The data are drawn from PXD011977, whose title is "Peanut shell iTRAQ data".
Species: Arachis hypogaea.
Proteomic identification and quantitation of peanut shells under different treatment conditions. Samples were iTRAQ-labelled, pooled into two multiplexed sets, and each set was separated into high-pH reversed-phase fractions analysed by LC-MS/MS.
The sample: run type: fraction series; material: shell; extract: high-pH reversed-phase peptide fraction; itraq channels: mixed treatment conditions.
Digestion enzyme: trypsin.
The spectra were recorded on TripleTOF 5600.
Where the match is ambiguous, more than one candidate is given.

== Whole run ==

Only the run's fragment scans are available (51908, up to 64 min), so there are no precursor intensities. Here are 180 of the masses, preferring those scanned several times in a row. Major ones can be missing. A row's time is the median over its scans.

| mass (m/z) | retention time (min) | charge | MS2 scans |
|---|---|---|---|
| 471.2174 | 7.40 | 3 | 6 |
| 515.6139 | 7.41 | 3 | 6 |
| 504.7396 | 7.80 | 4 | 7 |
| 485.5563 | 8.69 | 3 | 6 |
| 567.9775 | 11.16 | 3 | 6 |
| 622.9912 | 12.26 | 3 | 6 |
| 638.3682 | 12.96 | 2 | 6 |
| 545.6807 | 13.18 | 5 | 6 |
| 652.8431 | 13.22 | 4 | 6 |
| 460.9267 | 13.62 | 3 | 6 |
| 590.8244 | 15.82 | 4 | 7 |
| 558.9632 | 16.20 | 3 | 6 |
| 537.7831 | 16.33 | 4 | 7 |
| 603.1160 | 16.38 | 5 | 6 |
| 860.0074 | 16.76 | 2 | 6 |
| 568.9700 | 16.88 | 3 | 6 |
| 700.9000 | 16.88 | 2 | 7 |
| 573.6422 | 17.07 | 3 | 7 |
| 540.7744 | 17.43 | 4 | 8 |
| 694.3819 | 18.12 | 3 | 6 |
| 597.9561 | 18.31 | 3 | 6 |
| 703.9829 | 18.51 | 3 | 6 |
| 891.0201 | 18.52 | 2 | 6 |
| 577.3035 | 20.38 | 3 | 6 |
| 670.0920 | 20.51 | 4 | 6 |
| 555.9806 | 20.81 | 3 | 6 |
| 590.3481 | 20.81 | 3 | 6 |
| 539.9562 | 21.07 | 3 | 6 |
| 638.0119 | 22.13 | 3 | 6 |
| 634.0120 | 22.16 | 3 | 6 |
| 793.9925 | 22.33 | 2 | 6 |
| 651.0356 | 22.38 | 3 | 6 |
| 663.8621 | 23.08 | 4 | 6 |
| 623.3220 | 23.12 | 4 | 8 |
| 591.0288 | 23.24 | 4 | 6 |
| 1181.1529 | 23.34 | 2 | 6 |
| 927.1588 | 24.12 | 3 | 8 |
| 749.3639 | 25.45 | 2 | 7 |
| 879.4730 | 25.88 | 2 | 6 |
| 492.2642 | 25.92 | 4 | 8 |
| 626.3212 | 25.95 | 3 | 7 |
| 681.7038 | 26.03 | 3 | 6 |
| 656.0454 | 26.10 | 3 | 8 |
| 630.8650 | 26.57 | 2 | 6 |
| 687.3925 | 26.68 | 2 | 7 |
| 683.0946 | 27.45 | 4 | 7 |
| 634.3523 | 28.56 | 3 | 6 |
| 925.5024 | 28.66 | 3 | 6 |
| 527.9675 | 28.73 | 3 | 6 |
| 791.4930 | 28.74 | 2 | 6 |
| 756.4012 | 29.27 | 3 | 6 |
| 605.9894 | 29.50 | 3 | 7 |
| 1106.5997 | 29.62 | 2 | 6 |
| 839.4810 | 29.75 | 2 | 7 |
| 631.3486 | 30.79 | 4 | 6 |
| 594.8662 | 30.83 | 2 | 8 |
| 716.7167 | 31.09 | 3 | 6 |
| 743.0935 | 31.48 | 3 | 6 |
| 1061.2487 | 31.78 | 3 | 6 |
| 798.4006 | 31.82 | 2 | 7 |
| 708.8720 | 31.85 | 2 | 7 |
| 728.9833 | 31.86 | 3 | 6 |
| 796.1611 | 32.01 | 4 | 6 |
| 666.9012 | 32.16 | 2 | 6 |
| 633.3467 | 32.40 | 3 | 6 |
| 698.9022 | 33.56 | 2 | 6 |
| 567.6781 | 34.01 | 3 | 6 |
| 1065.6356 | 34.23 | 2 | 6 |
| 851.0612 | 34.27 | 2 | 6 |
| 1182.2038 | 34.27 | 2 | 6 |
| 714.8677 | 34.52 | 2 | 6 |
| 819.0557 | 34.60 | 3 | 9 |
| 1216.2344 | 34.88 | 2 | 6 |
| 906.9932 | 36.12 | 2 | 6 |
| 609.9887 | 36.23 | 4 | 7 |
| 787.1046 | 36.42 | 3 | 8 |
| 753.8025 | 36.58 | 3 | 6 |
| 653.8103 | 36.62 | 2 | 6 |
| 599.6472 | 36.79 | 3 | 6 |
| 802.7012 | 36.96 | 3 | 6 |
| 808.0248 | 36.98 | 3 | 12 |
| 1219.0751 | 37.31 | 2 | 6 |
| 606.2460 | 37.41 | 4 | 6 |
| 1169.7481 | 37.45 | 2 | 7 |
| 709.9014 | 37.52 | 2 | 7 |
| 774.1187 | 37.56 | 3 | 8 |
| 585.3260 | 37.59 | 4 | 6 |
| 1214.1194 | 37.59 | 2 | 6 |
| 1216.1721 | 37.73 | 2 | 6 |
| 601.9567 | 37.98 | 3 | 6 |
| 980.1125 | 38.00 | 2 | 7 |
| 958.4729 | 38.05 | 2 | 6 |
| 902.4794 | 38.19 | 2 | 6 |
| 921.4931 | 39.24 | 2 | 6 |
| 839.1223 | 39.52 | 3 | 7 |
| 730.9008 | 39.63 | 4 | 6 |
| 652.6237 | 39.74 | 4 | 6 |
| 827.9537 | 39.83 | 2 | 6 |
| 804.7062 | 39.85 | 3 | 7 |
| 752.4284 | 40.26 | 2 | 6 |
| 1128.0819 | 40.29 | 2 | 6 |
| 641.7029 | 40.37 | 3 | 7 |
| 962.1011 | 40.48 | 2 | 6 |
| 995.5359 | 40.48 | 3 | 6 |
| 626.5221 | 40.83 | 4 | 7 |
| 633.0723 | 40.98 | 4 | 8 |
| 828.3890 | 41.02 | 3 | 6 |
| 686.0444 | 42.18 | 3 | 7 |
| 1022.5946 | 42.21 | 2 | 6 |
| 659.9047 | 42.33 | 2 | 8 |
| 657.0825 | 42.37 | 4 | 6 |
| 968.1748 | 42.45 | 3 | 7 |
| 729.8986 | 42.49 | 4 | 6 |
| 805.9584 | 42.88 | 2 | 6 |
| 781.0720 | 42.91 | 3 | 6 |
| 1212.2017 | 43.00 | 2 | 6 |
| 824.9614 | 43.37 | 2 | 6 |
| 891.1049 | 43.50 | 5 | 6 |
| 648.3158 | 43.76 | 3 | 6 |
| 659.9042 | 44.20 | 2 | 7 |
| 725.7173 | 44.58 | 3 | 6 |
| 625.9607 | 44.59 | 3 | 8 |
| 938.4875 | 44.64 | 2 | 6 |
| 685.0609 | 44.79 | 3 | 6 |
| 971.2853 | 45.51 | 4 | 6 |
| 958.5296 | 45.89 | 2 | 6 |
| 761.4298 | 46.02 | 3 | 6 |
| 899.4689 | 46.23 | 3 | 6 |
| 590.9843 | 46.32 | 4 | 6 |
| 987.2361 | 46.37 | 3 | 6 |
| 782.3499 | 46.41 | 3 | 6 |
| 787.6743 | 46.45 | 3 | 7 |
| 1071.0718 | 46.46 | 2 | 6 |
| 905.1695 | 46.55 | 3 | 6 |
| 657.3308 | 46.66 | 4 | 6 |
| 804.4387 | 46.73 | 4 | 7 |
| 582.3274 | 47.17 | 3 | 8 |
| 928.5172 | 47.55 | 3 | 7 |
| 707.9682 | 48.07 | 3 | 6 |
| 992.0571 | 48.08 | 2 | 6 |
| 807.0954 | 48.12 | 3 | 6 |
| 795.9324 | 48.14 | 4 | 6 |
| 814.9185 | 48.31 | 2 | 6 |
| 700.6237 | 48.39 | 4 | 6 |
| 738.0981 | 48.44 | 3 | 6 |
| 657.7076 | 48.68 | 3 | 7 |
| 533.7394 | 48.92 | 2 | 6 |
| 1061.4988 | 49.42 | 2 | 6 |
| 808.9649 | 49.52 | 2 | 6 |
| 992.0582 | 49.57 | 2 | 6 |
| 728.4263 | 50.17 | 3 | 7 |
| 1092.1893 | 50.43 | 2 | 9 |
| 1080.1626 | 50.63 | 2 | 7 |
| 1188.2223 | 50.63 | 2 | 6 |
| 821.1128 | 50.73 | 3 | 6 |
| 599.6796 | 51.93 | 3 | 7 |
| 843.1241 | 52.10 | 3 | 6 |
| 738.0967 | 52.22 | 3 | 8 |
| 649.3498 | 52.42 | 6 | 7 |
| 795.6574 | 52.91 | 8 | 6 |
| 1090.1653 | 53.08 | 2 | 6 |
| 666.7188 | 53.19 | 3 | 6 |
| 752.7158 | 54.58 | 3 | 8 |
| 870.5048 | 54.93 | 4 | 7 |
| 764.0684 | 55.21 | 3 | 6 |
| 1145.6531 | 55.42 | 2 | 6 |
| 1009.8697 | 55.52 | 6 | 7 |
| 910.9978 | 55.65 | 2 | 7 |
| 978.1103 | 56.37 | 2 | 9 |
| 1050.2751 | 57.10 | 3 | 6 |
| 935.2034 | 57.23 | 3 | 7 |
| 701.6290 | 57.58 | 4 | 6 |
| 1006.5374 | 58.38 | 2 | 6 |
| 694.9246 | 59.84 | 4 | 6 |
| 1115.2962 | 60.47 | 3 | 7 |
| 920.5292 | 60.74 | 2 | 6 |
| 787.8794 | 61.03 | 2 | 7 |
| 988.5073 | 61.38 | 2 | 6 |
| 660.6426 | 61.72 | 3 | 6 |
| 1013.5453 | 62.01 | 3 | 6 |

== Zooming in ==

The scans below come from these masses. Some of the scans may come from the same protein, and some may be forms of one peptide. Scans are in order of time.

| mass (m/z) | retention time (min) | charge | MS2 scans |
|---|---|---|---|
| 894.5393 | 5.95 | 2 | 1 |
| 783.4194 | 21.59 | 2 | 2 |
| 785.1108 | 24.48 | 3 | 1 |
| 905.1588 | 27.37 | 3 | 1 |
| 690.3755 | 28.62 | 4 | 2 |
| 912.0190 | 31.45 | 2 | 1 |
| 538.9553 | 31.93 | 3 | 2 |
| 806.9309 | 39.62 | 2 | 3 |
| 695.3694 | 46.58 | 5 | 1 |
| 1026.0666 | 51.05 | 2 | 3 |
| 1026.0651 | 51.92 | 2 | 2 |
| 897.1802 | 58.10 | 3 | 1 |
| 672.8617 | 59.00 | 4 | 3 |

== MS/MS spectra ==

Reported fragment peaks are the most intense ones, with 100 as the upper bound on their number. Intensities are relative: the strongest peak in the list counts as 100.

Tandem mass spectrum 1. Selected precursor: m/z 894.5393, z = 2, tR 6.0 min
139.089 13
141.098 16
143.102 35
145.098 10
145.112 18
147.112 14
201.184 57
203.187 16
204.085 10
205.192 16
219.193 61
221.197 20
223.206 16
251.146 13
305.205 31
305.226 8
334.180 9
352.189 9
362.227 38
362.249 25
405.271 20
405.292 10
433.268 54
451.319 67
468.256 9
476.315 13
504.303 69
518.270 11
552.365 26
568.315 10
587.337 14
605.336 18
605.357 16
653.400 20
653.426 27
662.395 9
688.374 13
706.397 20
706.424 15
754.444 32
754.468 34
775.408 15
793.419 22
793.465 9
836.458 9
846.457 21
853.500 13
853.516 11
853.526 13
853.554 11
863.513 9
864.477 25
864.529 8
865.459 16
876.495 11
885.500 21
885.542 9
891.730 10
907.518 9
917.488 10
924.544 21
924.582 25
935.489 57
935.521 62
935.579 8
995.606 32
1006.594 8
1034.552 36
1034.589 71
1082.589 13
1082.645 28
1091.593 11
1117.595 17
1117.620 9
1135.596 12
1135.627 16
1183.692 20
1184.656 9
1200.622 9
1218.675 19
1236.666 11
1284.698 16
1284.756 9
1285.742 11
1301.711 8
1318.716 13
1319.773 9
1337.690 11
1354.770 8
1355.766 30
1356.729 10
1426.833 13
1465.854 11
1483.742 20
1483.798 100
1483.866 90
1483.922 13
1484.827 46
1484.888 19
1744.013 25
Best hit: [+304.2054]-GAATTSAAVTTTK[+304.2054] - 0.99
Peak labels:
m/z 405.271: a2
m/z 433.268: b2
m/z 451.319: y1
m/z 476.315: a3
m/z 504.303: b3
m/z 552.365: y2
m/z 587.337: b4-H2O
m/z 605.357: b4
m/z 653.426: y3
m/z 706.397: b5
m/z 754.468: y4
m/z 846.457: b7-H2O
m/z 853.526: y5
m/z 864.477: b7
m/z 885.500: parent-H2O++
m/z 907.518: a8
m/z 917.488: b8-H2O
m/z 924.582: y6
m/z 935.521: b8
m/z 995.606: y7
m/z 1034.589: b9
m/z 1082.645: y8
m/z 1117.620: b10-H2O
m/z 1135.627: b10
m/z 1183.692: y9
m/z 1218.675: b11-H2O
m/z 1236.666: b11
m/z 1284.756: y10
m/z 1355.766: y11
m/z 1426.833: y12

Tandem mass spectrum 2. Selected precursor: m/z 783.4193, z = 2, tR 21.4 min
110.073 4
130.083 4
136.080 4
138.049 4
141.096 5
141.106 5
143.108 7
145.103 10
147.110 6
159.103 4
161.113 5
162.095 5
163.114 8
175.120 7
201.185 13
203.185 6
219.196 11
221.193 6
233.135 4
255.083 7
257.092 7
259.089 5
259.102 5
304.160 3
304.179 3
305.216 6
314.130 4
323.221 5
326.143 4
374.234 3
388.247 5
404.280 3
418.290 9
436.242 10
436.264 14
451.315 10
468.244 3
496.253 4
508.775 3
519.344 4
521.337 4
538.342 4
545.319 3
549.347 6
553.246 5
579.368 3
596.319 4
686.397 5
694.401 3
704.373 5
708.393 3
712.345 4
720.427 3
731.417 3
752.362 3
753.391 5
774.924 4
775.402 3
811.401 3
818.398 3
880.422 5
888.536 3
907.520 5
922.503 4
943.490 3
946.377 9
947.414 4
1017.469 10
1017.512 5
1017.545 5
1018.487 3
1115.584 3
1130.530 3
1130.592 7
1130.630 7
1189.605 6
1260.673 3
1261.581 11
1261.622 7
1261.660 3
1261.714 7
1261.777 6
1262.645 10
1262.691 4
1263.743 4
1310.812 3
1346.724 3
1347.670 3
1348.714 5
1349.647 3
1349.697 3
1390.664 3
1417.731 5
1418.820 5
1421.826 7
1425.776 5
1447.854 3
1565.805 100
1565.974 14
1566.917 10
Best hit: [+304.2054]-MIHQMAVFER - 0.90
Peak labels:
m/z 110.073: Imm-H
m/z 175.120: y1
m/z 304.160: y2
m/z 305.216: intact tag
m/z 508.775: b6++
m/z 521.337: a2
m/z 549.347: b2
m/z 686.397: b3
m/z 752.362: y6
m/z 880.422: y7
m/z 1017.512: y8
m/z 1115.584: b7
m/z 1130.592: y9
m/z 1262.691: b8

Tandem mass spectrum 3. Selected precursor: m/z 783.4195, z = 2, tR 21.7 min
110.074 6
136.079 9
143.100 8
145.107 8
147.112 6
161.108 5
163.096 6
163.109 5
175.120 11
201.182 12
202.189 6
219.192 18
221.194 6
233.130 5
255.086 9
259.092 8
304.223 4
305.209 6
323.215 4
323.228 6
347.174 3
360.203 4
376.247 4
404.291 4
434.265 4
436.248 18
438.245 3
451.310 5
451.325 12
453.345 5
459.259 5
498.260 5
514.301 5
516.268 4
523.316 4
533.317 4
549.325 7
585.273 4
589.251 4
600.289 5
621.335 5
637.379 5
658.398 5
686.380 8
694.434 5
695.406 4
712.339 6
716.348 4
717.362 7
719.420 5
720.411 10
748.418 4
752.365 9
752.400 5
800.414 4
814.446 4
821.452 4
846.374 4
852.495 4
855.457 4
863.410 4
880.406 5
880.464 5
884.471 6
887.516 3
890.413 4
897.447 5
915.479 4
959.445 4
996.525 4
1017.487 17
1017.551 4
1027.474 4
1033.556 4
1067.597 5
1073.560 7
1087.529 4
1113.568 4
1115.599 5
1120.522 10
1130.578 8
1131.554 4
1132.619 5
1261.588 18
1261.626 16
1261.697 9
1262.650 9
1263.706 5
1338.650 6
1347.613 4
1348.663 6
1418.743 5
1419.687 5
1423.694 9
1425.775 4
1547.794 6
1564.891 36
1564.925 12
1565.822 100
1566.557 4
Same precursor as scan 2 and at about the same time. Recurring here: scan 2's b3, b7, y1, y6 and y9.
Best hit: [+304.2054]-MIHQMAVFER - 0.85
Peak labels:
m/z 110.074: Imm-H
m/z 175.120: y1
m/z 305.209: intact tag
m/z 436.248: b1
m/z 549.325: b2
m/z 621.335: y5
m/z 658.398: a3
m/z 686.380: b3
m/z 752.365: y6
m/z 814.446: b4
m/z 863.410: y7-NH3
m/z 1017.487: y8
m/z 1113.568: y9-NH3
m/z 1115.599: b7
m/z 1130.578: y9
m/z 1262.650: b8
m/z 1565.822: parent

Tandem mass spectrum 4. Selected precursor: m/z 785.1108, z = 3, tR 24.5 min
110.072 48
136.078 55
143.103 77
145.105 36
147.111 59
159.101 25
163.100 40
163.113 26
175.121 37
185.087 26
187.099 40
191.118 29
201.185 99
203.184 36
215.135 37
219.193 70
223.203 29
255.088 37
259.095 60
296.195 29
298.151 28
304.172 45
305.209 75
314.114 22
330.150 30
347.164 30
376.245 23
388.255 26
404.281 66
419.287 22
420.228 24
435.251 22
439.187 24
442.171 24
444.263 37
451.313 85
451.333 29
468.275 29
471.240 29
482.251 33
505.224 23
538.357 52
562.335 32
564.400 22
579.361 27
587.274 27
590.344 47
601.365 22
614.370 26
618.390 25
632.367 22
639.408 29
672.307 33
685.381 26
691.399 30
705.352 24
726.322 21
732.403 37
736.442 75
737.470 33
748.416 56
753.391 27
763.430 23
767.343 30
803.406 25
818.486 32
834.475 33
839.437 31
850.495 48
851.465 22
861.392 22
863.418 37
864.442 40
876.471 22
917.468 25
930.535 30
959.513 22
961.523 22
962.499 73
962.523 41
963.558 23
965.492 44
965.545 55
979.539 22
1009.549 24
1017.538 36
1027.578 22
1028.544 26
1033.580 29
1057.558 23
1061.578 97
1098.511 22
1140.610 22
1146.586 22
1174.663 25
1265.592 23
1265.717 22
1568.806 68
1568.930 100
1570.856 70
Best hit: [+304.2054]-VGETGN[+0.9840]VVLTIDNPTSK[+304.2054] - 0.95
Peak labels:
m/z 404.281: b1
m/z 451.313: y1
m/z 538.357: y2
m/z 590.344: b3
m/z 639.408: y3
m/z 691.399: b4
m/z 736.442: y4
m/z 748.416: b5
m/z 850.495: y5
m/z 962.499: b7
m/z 1033.580: a8
m/z 1061.578: b8
m/z 1174.663: b9

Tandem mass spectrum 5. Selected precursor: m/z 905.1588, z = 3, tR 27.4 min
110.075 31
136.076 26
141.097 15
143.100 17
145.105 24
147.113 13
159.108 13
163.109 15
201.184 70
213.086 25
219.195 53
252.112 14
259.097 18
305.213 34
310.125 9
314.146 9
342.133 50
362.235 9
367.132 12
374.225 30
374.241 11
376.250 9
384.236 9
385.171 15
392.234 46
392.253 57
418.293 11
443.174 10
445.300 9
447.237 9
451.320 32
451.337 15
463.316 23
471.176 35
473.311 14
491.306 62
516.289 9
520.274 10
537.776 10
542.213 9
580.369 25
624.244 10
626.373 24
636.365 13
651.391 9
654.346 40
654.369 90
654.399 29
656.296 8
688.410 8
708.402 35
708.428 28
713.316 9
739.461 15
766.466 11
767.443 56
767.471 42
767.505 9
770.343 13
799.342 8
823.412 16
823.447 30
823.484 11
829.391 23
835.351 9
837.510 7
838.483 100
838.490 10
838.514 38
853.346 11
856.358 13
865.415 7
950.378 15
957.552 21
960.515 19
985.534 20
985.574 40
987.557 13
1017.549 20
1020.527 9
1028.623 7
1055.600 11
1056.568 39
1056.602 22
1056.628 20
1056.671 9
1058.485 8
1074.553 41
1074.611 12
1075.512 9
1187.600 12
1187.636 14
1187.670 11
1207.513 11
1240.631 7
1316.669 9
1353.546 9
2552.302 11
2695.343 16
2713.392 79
Best hit: [+304.2054]-SVYLAFAPDEEIGGHDGAEK[+304.2054] - 0.99
Peak labels:
m/z 136.076: Imm-Y
m/z 305.213: intact tag
m/z 342.133: internal-PDE
m/z 451.320: y1
m/z 463.316: a2
m/z 471.176: internal-PDEE
m/z 473.311: b2-H2O
m/z 491.306: b2
m/z 537.776: y8++
m/z 580.369: y2
m/z 626.373: a3
m/z 636.365: b3-H2O
m/z 651.391: y3
m/z 654.369: b3
m/z 708.428: y4
m/z 739.461: a4
m/z 767.471: b4
m/z 823.447: y5
m/z 829.391: y13++
m/z 838.490: b5
m/z 960.515: y6
m/z 985.574: b6
m/z 1056.602: b7
m/z 1074.553: y8
m/z 1187.636: y9
m/z 1316.669: y10
m/z 2713.392: parent

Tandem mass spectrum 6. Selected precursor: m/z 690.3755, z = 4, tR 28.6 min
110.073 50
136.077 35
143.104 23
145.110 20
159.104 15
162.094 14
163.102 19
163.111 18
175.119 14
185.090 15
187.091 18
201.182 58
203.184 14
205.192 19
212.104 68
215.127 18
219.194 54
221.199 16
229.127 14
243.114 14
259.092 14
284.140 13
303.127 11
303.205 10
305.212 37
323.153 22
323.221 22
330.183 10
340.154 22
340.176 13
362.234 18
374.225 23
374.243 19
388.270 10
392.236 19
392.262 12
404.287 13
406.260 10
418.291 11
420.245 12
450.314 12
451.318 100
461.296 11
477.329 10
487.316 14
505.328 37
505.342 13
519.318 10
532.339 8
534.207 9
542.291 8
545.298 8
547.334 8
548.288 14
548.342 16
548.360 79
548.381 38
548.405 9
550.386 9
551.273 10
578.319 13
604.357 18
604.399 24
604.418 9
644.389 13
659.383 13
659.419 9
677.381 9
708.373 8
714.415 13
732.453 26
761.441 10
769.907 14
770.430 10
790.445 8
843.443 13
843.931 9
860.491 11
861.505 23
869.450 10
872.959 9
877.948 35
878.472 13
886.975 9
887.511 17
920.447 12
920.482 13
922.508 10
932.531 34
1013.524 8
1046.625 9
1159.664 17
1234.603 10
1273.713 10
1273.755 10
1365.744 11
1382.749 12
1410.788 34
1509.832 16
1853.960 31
Best hit: [+304.2054]-SLVQEALNNHQFSVPNQPK[+304.2054] - 0.99
Peak labels:
m/z 110.073: Imm-H
m/z 305.212: intact tag
m/z 451.318: y1
m/z 477.329: a2
m/z 487.316: b2-H2O
m/z 505.328: b2
m/z 548.381: y2
m/z 604.399: b3
m/z 732.453: b4
m/z 769.907: b11++
m/z 843.443: b12++
m/z 861.505: b5
m/z 877.948: b13-H2O++
m/z 886.975: b13++
m/z 887.511: y5
m/z 932.531: b6
m/z 1159.664: b8
m/z 1273.713: b9
m/z 1410.788: b10
m/z 1853.960: b14-H2O

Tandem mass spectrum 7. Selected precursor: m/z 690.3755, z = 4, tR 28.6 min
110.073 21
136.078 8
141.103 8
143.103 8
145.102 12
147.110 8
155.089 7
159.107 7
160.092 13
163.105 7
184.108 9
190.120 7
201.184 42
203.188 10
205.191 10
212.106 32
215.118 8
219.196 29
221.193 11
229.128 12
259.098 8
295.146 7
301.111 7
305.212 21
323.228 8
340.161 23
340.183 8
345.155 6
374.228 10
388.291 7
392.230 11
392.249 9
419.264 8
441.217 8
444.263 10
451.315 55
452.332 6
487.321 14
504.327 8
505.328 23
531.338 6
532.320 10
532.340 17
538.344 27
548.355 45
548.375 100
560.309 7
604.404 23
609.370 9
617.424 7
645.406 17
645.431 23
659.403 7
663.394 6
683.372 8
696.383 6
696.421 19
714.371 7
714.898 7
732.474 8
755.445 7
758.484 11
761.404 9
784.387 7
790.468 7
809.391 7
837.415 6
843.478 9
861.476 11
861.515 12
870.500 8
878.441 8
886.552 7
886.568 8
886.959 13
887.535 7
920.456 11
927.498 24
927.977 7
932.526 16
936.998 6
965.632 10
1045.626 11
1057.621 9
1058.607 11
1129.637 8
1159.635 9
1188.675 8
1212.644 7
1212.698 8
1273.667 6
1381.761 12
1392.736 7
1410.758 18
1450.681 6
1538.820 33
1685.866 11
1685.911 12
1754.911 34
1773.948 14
The same precursor as scan 6 and at about the same time. The peaks in common include scan 6's b2, b3, b5, b6, b10, b13++, y1 and y2.
Best hit: [+304.2054]-SLVQEALNNHQFSVPNQPK[+304.2054] - 0.99
Peak labels:
m/z 110.073: Imm-H
m/z 305.212: intact tag
m/z 340.161: internal-PNQ
m/z 392.249: b1
m/z 444.263: y5++
m/z 451.315: y1
m/z 487.321: b2-H2O
m/z 505.328: b2
m/z 531.338: y2-NH3
m/z 548.375: y2
m/z 604.404: b3
m/z 659.403: y3-NH3
m/z 761.404: b11-NH3++
m/z 790.468: y4
m/z 843.478: b5-H2O
m/z 861.515: b5
m/z 870.500: y5-NH3
m/z 878.441: b13-NH3++
m/z 886.959: b13++
m/z 887.535: y5
m/z 927.498: b14-H2O++
m/z 927.977: b14-NH3++
m/z 932.526: b6
m/z 1045.626: b7
m/z 1392.736: b10-H2O
m/z 1410.758: b10
m/z 1538.820: b11
m/z 1685.911: b12
m/z 1754.911: b13-H2O

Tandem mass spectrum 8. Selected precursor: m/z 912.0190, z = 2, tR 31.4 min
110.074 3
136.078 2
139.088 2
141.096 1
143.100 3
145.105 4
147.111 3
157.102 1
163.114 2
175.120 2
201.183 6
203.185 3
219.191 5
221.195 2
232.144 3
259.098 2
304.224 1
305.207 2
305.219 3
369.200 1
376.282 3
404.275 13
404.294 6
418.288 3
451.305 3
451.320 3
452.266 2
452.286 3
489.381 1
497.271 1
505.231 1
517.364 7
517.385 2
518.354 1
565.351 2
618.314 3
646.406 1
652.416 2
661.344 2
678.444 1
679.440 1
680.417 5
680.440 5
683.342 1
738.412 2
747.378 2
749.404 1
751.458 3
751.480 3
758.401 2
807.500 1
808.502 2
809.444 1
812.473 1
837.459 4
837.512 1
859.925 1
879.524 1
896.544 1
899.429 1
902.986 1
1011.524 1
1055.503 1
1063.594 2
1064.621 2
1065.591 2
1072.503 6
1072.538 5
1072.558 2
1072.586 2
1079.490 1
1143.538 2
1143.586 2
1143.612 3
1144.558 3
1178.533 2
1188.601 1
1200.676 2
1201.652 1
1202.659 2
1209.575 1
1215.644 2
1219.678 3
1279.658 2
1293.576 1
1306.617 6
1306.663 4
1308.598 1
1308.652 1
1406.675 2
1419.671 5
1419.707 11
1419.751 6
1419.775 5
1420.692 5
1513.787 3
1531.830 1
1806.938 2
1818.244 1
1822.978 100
Best hit: [+304.2054]-VLYAPVEEIGSEGR - 0.99
Peak labels:
m/z 136.078: Imm-Y
m/z 175.120: y1
m/z 232.144: y2
m/z 376.282: a1
m/z 404.275: b1
m/z 505.231: y5
m/z 517.364: b2
m/z 618.314: y6
m/z 680.440: b3
m/z 751.458: b4
m/z 902.986: parent-H2O++
m/z 1055.503: y10-NH3
m/z 1072.538: y10
m/z 1143.586: y11
m/z 1306.617: y12
m/z 1419.707: y13
m/z 1822.978: parent

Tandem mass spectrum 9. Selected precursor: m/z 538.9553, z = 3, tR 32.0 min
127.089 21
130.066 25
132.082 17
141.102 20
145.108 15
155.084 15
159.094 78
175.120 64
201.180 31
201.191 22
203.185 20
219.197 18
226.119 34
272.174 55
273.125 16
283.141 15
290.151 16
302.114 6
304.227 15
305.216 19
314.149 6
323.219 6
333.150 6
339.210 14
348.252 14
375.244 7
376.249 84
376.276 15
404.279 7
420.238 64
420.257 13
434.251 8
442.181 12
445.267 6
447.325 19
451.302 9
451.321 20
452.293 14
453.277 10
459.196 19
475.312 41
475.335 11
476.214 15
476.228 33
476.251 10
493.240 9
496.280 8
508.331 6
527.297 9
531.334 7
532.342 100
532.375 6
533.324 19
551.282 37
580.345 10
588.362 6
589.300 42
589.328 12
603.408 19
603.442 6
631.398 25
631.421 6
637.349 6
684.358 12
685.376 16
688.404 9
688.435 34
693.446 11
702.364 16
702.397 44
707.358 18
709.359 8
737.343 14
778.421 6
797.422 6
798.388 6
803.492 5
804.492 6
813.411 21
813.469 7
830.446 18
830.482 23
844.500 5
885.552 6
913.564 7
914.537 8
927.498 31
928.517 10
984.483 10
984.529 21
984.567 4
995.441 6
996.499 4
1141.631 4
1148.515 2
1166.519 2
Best hit: unassigned

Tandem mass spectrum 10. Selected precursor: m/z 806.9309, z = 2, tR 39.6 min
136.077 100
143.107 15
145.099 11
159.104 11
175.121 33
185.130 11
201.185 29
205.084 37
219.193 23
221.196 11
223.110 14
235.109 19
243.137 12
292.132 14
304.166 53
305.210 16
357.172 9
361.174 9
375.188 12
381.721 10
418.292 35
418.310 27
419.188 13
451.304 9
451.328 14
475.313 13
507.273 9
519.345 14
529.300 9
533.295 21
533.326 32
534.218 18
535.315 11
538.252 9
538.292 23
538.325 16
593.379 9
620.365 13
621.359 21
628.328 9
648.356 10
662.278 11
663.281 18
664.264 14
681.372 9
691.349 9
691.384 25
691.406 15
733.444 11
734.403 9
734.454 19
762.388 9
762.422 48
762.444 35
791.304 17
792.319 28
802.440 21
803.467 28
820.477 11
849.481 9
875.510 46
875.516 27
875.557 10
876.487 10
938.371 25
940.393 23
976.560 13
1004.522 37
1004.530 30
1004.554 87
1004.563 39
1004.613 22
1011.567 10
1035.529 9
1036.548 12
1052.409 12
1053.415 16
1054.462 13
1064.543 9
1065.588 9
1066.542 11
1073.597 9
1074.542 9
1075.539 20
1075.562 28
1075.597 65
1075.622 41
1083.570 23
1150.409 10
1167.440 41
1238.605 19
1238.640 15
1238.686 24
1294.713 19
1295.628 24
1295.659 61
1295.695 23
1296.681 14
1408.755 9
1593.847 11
Best hit: [+304.2054]-LTGDALEAYGIAD - 0.99
Peak labels:
m/z 136.077: Imm-Y
m/z 205.084: y2
m/z 292.132: internal-AYG
m/z 305.210: intact tag
m/z 357.172: y4-H2O
m/z 375.188: y4
m/z 418.292: b1
m/z 519.345: b2
m/z 538.252: y5
m/z 691.384: b4
m/z 762.422: b5
m/z 875.516: b6
m/z 976.560: a7
m/z 1004.554: b7
m/z 1075.597: b8
m/z 1238.640: b9
m/z 1295.695: b10
m/z 1408.755: b11

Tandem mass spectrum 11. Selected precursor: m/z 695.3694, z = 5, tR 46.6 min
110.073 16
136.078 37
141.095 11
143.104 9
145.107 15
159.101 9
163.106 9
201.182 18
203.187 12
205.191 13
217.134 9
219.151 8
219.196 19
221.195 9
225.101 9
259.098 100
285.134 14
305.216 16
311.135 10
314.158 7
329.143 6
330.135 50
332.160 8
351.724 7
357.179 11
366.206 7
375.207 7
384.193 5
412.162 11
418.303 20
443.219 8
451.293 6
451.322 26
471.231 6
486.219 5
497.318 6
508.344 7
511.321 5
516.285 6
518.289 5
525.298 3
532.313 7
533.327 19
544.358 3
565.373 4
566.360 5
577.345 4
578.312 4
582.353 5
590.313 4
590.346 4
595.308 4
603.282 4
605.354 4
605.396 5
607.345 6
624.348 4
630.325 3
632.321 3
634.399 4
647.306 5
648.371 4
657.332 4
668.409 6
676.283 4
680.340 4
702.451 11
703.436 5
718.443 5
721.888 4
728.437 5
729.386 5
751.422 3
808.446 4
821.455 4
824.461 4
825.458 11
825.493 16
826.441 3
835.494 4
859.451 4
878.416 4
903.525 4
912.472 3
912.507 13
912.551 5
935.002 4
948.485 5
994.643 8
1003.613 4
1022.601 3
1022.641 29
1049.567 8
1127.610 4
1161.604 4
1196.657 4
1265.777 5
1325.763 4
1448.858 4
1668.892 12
Best hit: [+304.2054]-LNGK[+304.2054]PFSLSDAEYFVFHSPYNK[+304.2054] - 0.90
Peak labels:
m/z 110.073: Imm-H
m/z 136.078: Imm-Y
m/z 305.216: intact tag
m/z 418.303: b1
m/z 451.322: y1
m/z 516.285: y6-H2O++
m/z 525.298: y6++
m/z 565.373: y2
m/z 590.313: y7-NH3++
m/z 648.371: y8++
m/z 668.409: b7-NH3++
m/z 721.888: y9++
m/z 728.437: y3
m/z 808.446: y4-NH3
m/z 825.493: y4
m/z 859.451: y11-NH3++
m/z 912.507: y5
m/z 1049.567: y6
m/z 1196.657: y7
m/z 1265.777: b6
m/z 1448.858: b8-NH3

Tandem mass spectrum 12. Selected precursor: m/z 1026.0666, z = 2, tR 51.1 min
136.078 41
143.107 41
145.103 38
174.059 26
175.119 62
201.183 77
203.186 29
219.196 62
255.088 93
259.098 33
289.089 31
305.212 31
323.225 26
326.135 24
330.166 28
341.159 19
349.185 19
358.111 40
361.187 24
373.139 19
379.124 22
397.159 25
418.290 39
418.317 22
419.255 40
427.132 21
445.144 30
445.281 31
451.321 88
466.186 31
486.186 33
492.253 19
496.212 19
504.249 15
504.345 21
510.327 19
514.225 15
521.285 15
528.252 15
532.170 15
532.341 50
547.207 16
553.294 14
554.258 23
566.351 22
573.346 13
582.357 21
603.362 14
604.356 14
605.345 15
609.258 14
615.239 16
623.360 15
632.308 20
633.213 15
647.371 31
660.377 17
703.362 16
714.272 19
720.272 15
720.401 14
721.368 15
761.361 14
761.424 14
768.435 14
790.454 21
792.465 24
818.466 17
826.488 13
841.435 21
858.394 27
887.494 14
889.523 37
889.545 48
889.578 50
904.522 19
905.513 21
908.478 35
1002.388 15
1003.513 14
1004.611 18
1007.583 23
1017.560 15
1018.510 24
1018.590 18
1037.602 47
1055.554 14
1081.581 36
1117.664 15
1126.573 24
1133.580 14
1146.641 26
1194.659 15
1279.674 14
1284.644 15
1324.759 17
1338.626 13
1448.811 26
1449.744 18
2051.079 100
Best hit: [+304.2054]-LNASQSLELAFIVADR - 0.90
Peak labels:
m/z 175.119: y1
m/z 305.212: intact tag
m/z 361.187: y3
m/z 418.290: b1
m/z 504.345: a2
m/z 532.341: b2
m/z 573.346: y5
m/z 720.401: y6
m/z 818.466: b5
m/z 887.494: b6-H2O
m/z 904.522: y8
m/z 905.513: b6
m/z 1017.560: parent-NH3++
m/z 1018.590: b7
m/z 1146.641: y10

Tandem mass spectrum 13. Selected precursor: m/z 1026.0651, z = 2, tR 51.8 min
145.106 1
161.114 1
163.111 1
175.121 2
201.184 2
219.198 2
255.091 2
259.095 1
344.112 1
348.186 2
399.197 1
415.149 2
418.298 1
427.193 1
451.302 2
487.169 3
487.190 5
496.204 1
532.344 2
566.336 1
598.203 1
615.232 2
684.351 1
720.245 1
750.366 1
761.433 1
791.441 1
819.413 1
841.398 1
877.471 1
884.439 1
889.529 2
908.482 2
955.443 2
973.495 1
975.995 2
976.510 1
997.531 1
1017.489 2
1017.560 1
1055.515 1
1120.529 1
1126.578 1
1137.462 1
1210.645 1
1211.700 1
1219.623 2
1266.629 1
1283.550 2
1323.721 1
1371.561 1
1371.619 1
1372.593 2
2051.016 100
The same precursor as scan 12. Recurring here: scan 12's b1, b2 and y1.
Best hit: [+304.2054]-LNASQSLELAFIVADR - 0.90
Peak labels:
m/z 175.121: y1
m/z 418.298: b1
m/z 532.344: b2
m/z 791.441: y7
m/z 1017.560: parent-NH3++

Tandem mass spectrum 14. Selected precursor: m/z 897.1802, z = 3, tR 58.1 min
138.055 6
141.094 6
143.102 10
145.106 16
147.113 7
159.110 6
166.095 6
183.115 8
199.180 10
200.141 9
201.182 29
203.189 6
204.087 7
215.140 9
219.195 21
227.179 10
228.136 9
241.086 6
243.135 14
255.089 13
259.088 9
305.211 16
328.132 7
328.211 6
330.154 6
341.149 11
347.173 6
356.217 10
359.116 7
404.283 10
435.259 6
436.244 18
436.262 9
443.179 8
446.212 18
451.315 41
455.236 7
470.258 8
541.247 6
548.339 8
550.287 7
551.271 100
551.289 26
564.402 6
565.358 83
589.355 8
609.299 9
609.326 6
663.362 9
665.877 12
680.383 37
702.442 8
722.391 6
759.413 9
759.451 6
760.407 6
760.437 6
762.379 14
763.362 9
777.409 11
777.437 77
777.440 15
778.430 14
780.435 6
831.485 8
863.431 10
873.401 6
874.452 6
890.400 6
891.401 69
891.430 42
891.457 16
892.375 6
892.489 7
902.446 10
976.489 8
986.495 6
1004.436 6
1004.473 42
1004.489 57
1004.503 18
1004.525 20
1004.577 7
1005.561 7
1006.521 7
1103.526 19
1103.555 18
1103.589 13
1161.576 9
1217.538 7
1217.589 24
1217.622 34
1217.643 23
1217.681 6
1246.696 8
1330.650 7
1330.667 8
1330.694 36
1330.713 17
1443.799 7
Best hit: [+304.2054]-MDPNELVNLIEILNPN[+0.9840]NK[+304.2054] - 0.90
Peak labels:
m/z 305.211: intact tag
m/z 356.217: internal-LIE
m/z 451.315: y1
m/z 470.258: internal-NLIE
m/z 548.339: y2-NH3
m/z 551.271: b2
m/z 565.358: y2
m/z 663.362: y3-NH3
m/z 680.383: y3
m/z 760.407: y4-NH3
m/z 762.379: b4
m/z 777.440: y4
m/z 873.401: b5-H2O
m/z 874.452: y5-NH3
m/z 891.430: b5
m/z 986.495: b6-H2O
m/z 1004.503: b6
m/z 1004.577: y6
m/z 1103.555: b7
m/z 1217.622: b8
m/z 1246.696: y8
m/z 1330.694: b9
m/z 1443.799: b10

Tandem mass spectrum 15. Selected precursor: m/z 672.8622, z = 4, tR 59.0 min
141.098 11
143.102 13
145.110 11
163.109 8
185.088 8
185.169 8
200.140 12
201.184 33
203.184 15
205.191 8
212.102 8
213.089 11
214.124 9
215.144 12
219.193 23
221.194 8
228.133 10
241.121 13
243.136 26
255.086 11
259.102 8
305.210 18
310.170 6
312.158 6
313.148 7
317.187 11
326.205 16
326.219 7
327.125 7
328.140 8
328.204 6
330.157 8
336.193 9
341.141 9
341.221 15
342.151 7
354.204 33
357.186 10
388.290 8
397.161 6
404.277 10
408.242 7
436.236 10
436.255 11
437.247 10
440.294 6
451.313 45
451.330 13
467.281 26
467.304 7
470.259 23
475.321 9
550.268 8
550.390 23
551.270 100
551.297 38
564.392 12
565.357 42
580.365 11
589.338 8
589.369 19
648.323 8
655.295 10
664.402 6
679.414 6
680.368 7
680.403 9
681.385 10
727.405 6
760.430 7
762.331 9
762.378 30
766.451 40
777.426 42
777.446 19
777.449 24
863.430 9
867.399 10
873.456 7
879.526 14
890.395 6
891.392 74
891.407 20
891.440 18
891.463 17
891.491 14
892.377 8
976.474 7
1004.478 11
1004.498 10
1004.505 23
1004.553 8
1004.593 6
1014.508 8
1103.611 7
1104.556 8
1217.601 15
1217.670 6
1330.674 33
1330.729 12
Against scan 14, this peptide measures about 1.10 Da lighter. Shared peaks include that scan's b2, b4, b6, b8, b9, y1 and y2.
Best hit: [+304.2054]-MDPNELVNLIEILNPNNK[+304.2054] - 0.99
Peak labels:
m/z 305.210: intact tag
m/z 327.125: internal-DPN
m/z 341.141: internal-PNE
m/z 436.255: b1
m/z 437.247: y5-NH3++
m/z 451.313: y1
m/z 470.259: internal-NLIE
m/z 551.270: b2
m/z 565.357: y2
m/z 648.323: b3
m/z 679.414: y3
m/z 762.378: b4
m/z 873.456: y5-NH3
m/z 891.407: b5
m/z 1004.505: b6
m/z 1217.601: b8
m/z 1330.674: b9

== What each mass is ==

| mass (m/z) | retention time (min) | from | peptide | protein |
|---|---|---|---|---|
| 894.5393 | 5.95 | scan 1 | [+304.2054]-GAATTSAAVTTTK[+304.2054] | Phospho-2-dehydro-3-deoxyheptonate aldolase (A0A445B935) |
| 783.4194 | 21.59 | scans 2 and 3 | [+304.2054]-MIHQMAVFER | N-acetyltransferase domain-containing protein (A0A444X155) |
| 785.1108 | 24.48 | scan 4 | [+304.2054]-VGETGN[+0.9840]VVLTIDNPTSK[+304.2054] | Patellin-3 (A0A445DT01) |
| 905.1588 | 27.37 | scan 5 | [+304.2054]-SVYLAFAPDEEIGGHDGAEK[+304.2054] | N-acyl-aliphatic-L-amino acid amidohydrolase (A0A445DF26) |
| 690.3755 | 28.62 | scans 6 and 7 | [+304.2054]-SLVQEALNNHQFSVPNQPK[+304.2054] | Patellin-3 (A0A445DT01) |
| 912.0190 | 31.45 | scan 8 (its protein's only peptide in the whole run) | [+304.2054]-VLYAPVEEIGSEGR | K Homology domain-containing protein (A0A445CID4) (rests on one peptide) |
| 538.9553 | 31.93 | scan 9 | not assigned | - |
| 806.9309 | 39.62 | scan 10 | [+304.2054]-LTGDALEAYGIAD | N-acetyltransferase domain-containing protein (A0A444X155) |
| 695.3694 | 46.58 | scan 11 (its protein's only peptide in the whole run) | [+304.2054]-LNGK[+304.2054]PFSLSDAEYFVFHSPYNK[+304.2054] | Hydroxymethylglutaryl-CoA synthase (A0A444Z990) (rests on one peptide) |
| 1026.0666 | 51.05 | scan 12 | [+304.2054]-LNASQSLELAFIVADR | Phospho-2-dehydro-3-deoxyheptonate aldolase (A0A445B935) |
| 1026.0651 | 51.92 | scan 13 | [+304.2054]-LNASQSLELAFIVADR | Phospho-2-dehydro-3-deoxyheptonate aldolase (A0A445B935) |
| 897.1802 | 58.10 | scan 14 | [+304.2054]-MDPNELVNLIEILNPN[+0.9840]NK[+304.2054] | Phospho-2-dehydro-3-deoxyheptonate aldolase (A0A445B935) |
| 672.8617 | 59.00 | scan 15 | [+304.2054]-MDPNELVNLIEILNPNNK[+304.2054] | Phospho-2-dehydro-3-deoxyheptonate aldolase (A0A445B935) |

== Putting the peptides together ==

- Scans 1, 12, 13, 14 and 15: 3 peptides of Phospho-2-dehydro-3-deoxyheptonate aldolase (Ahy_A10g050330, A0A445B935). These scans cover residues 57-69, 364-381 and 497-512 of its 529 residues.
- Scans 2, 3 and 10: 2 peptides of N-acetyltransferase domain-containing protein (Ahy_B10g102080, A0A444X155). These scans cover residues 48-57 and 223-235 of its 235 residues.
- Scans 4, 6 and 7: 2 peptides of Patellin-3 (Ahy_A03g012295, A0A445DT01). These scans cover residues 69-87 and 500-516 of its 532 residues.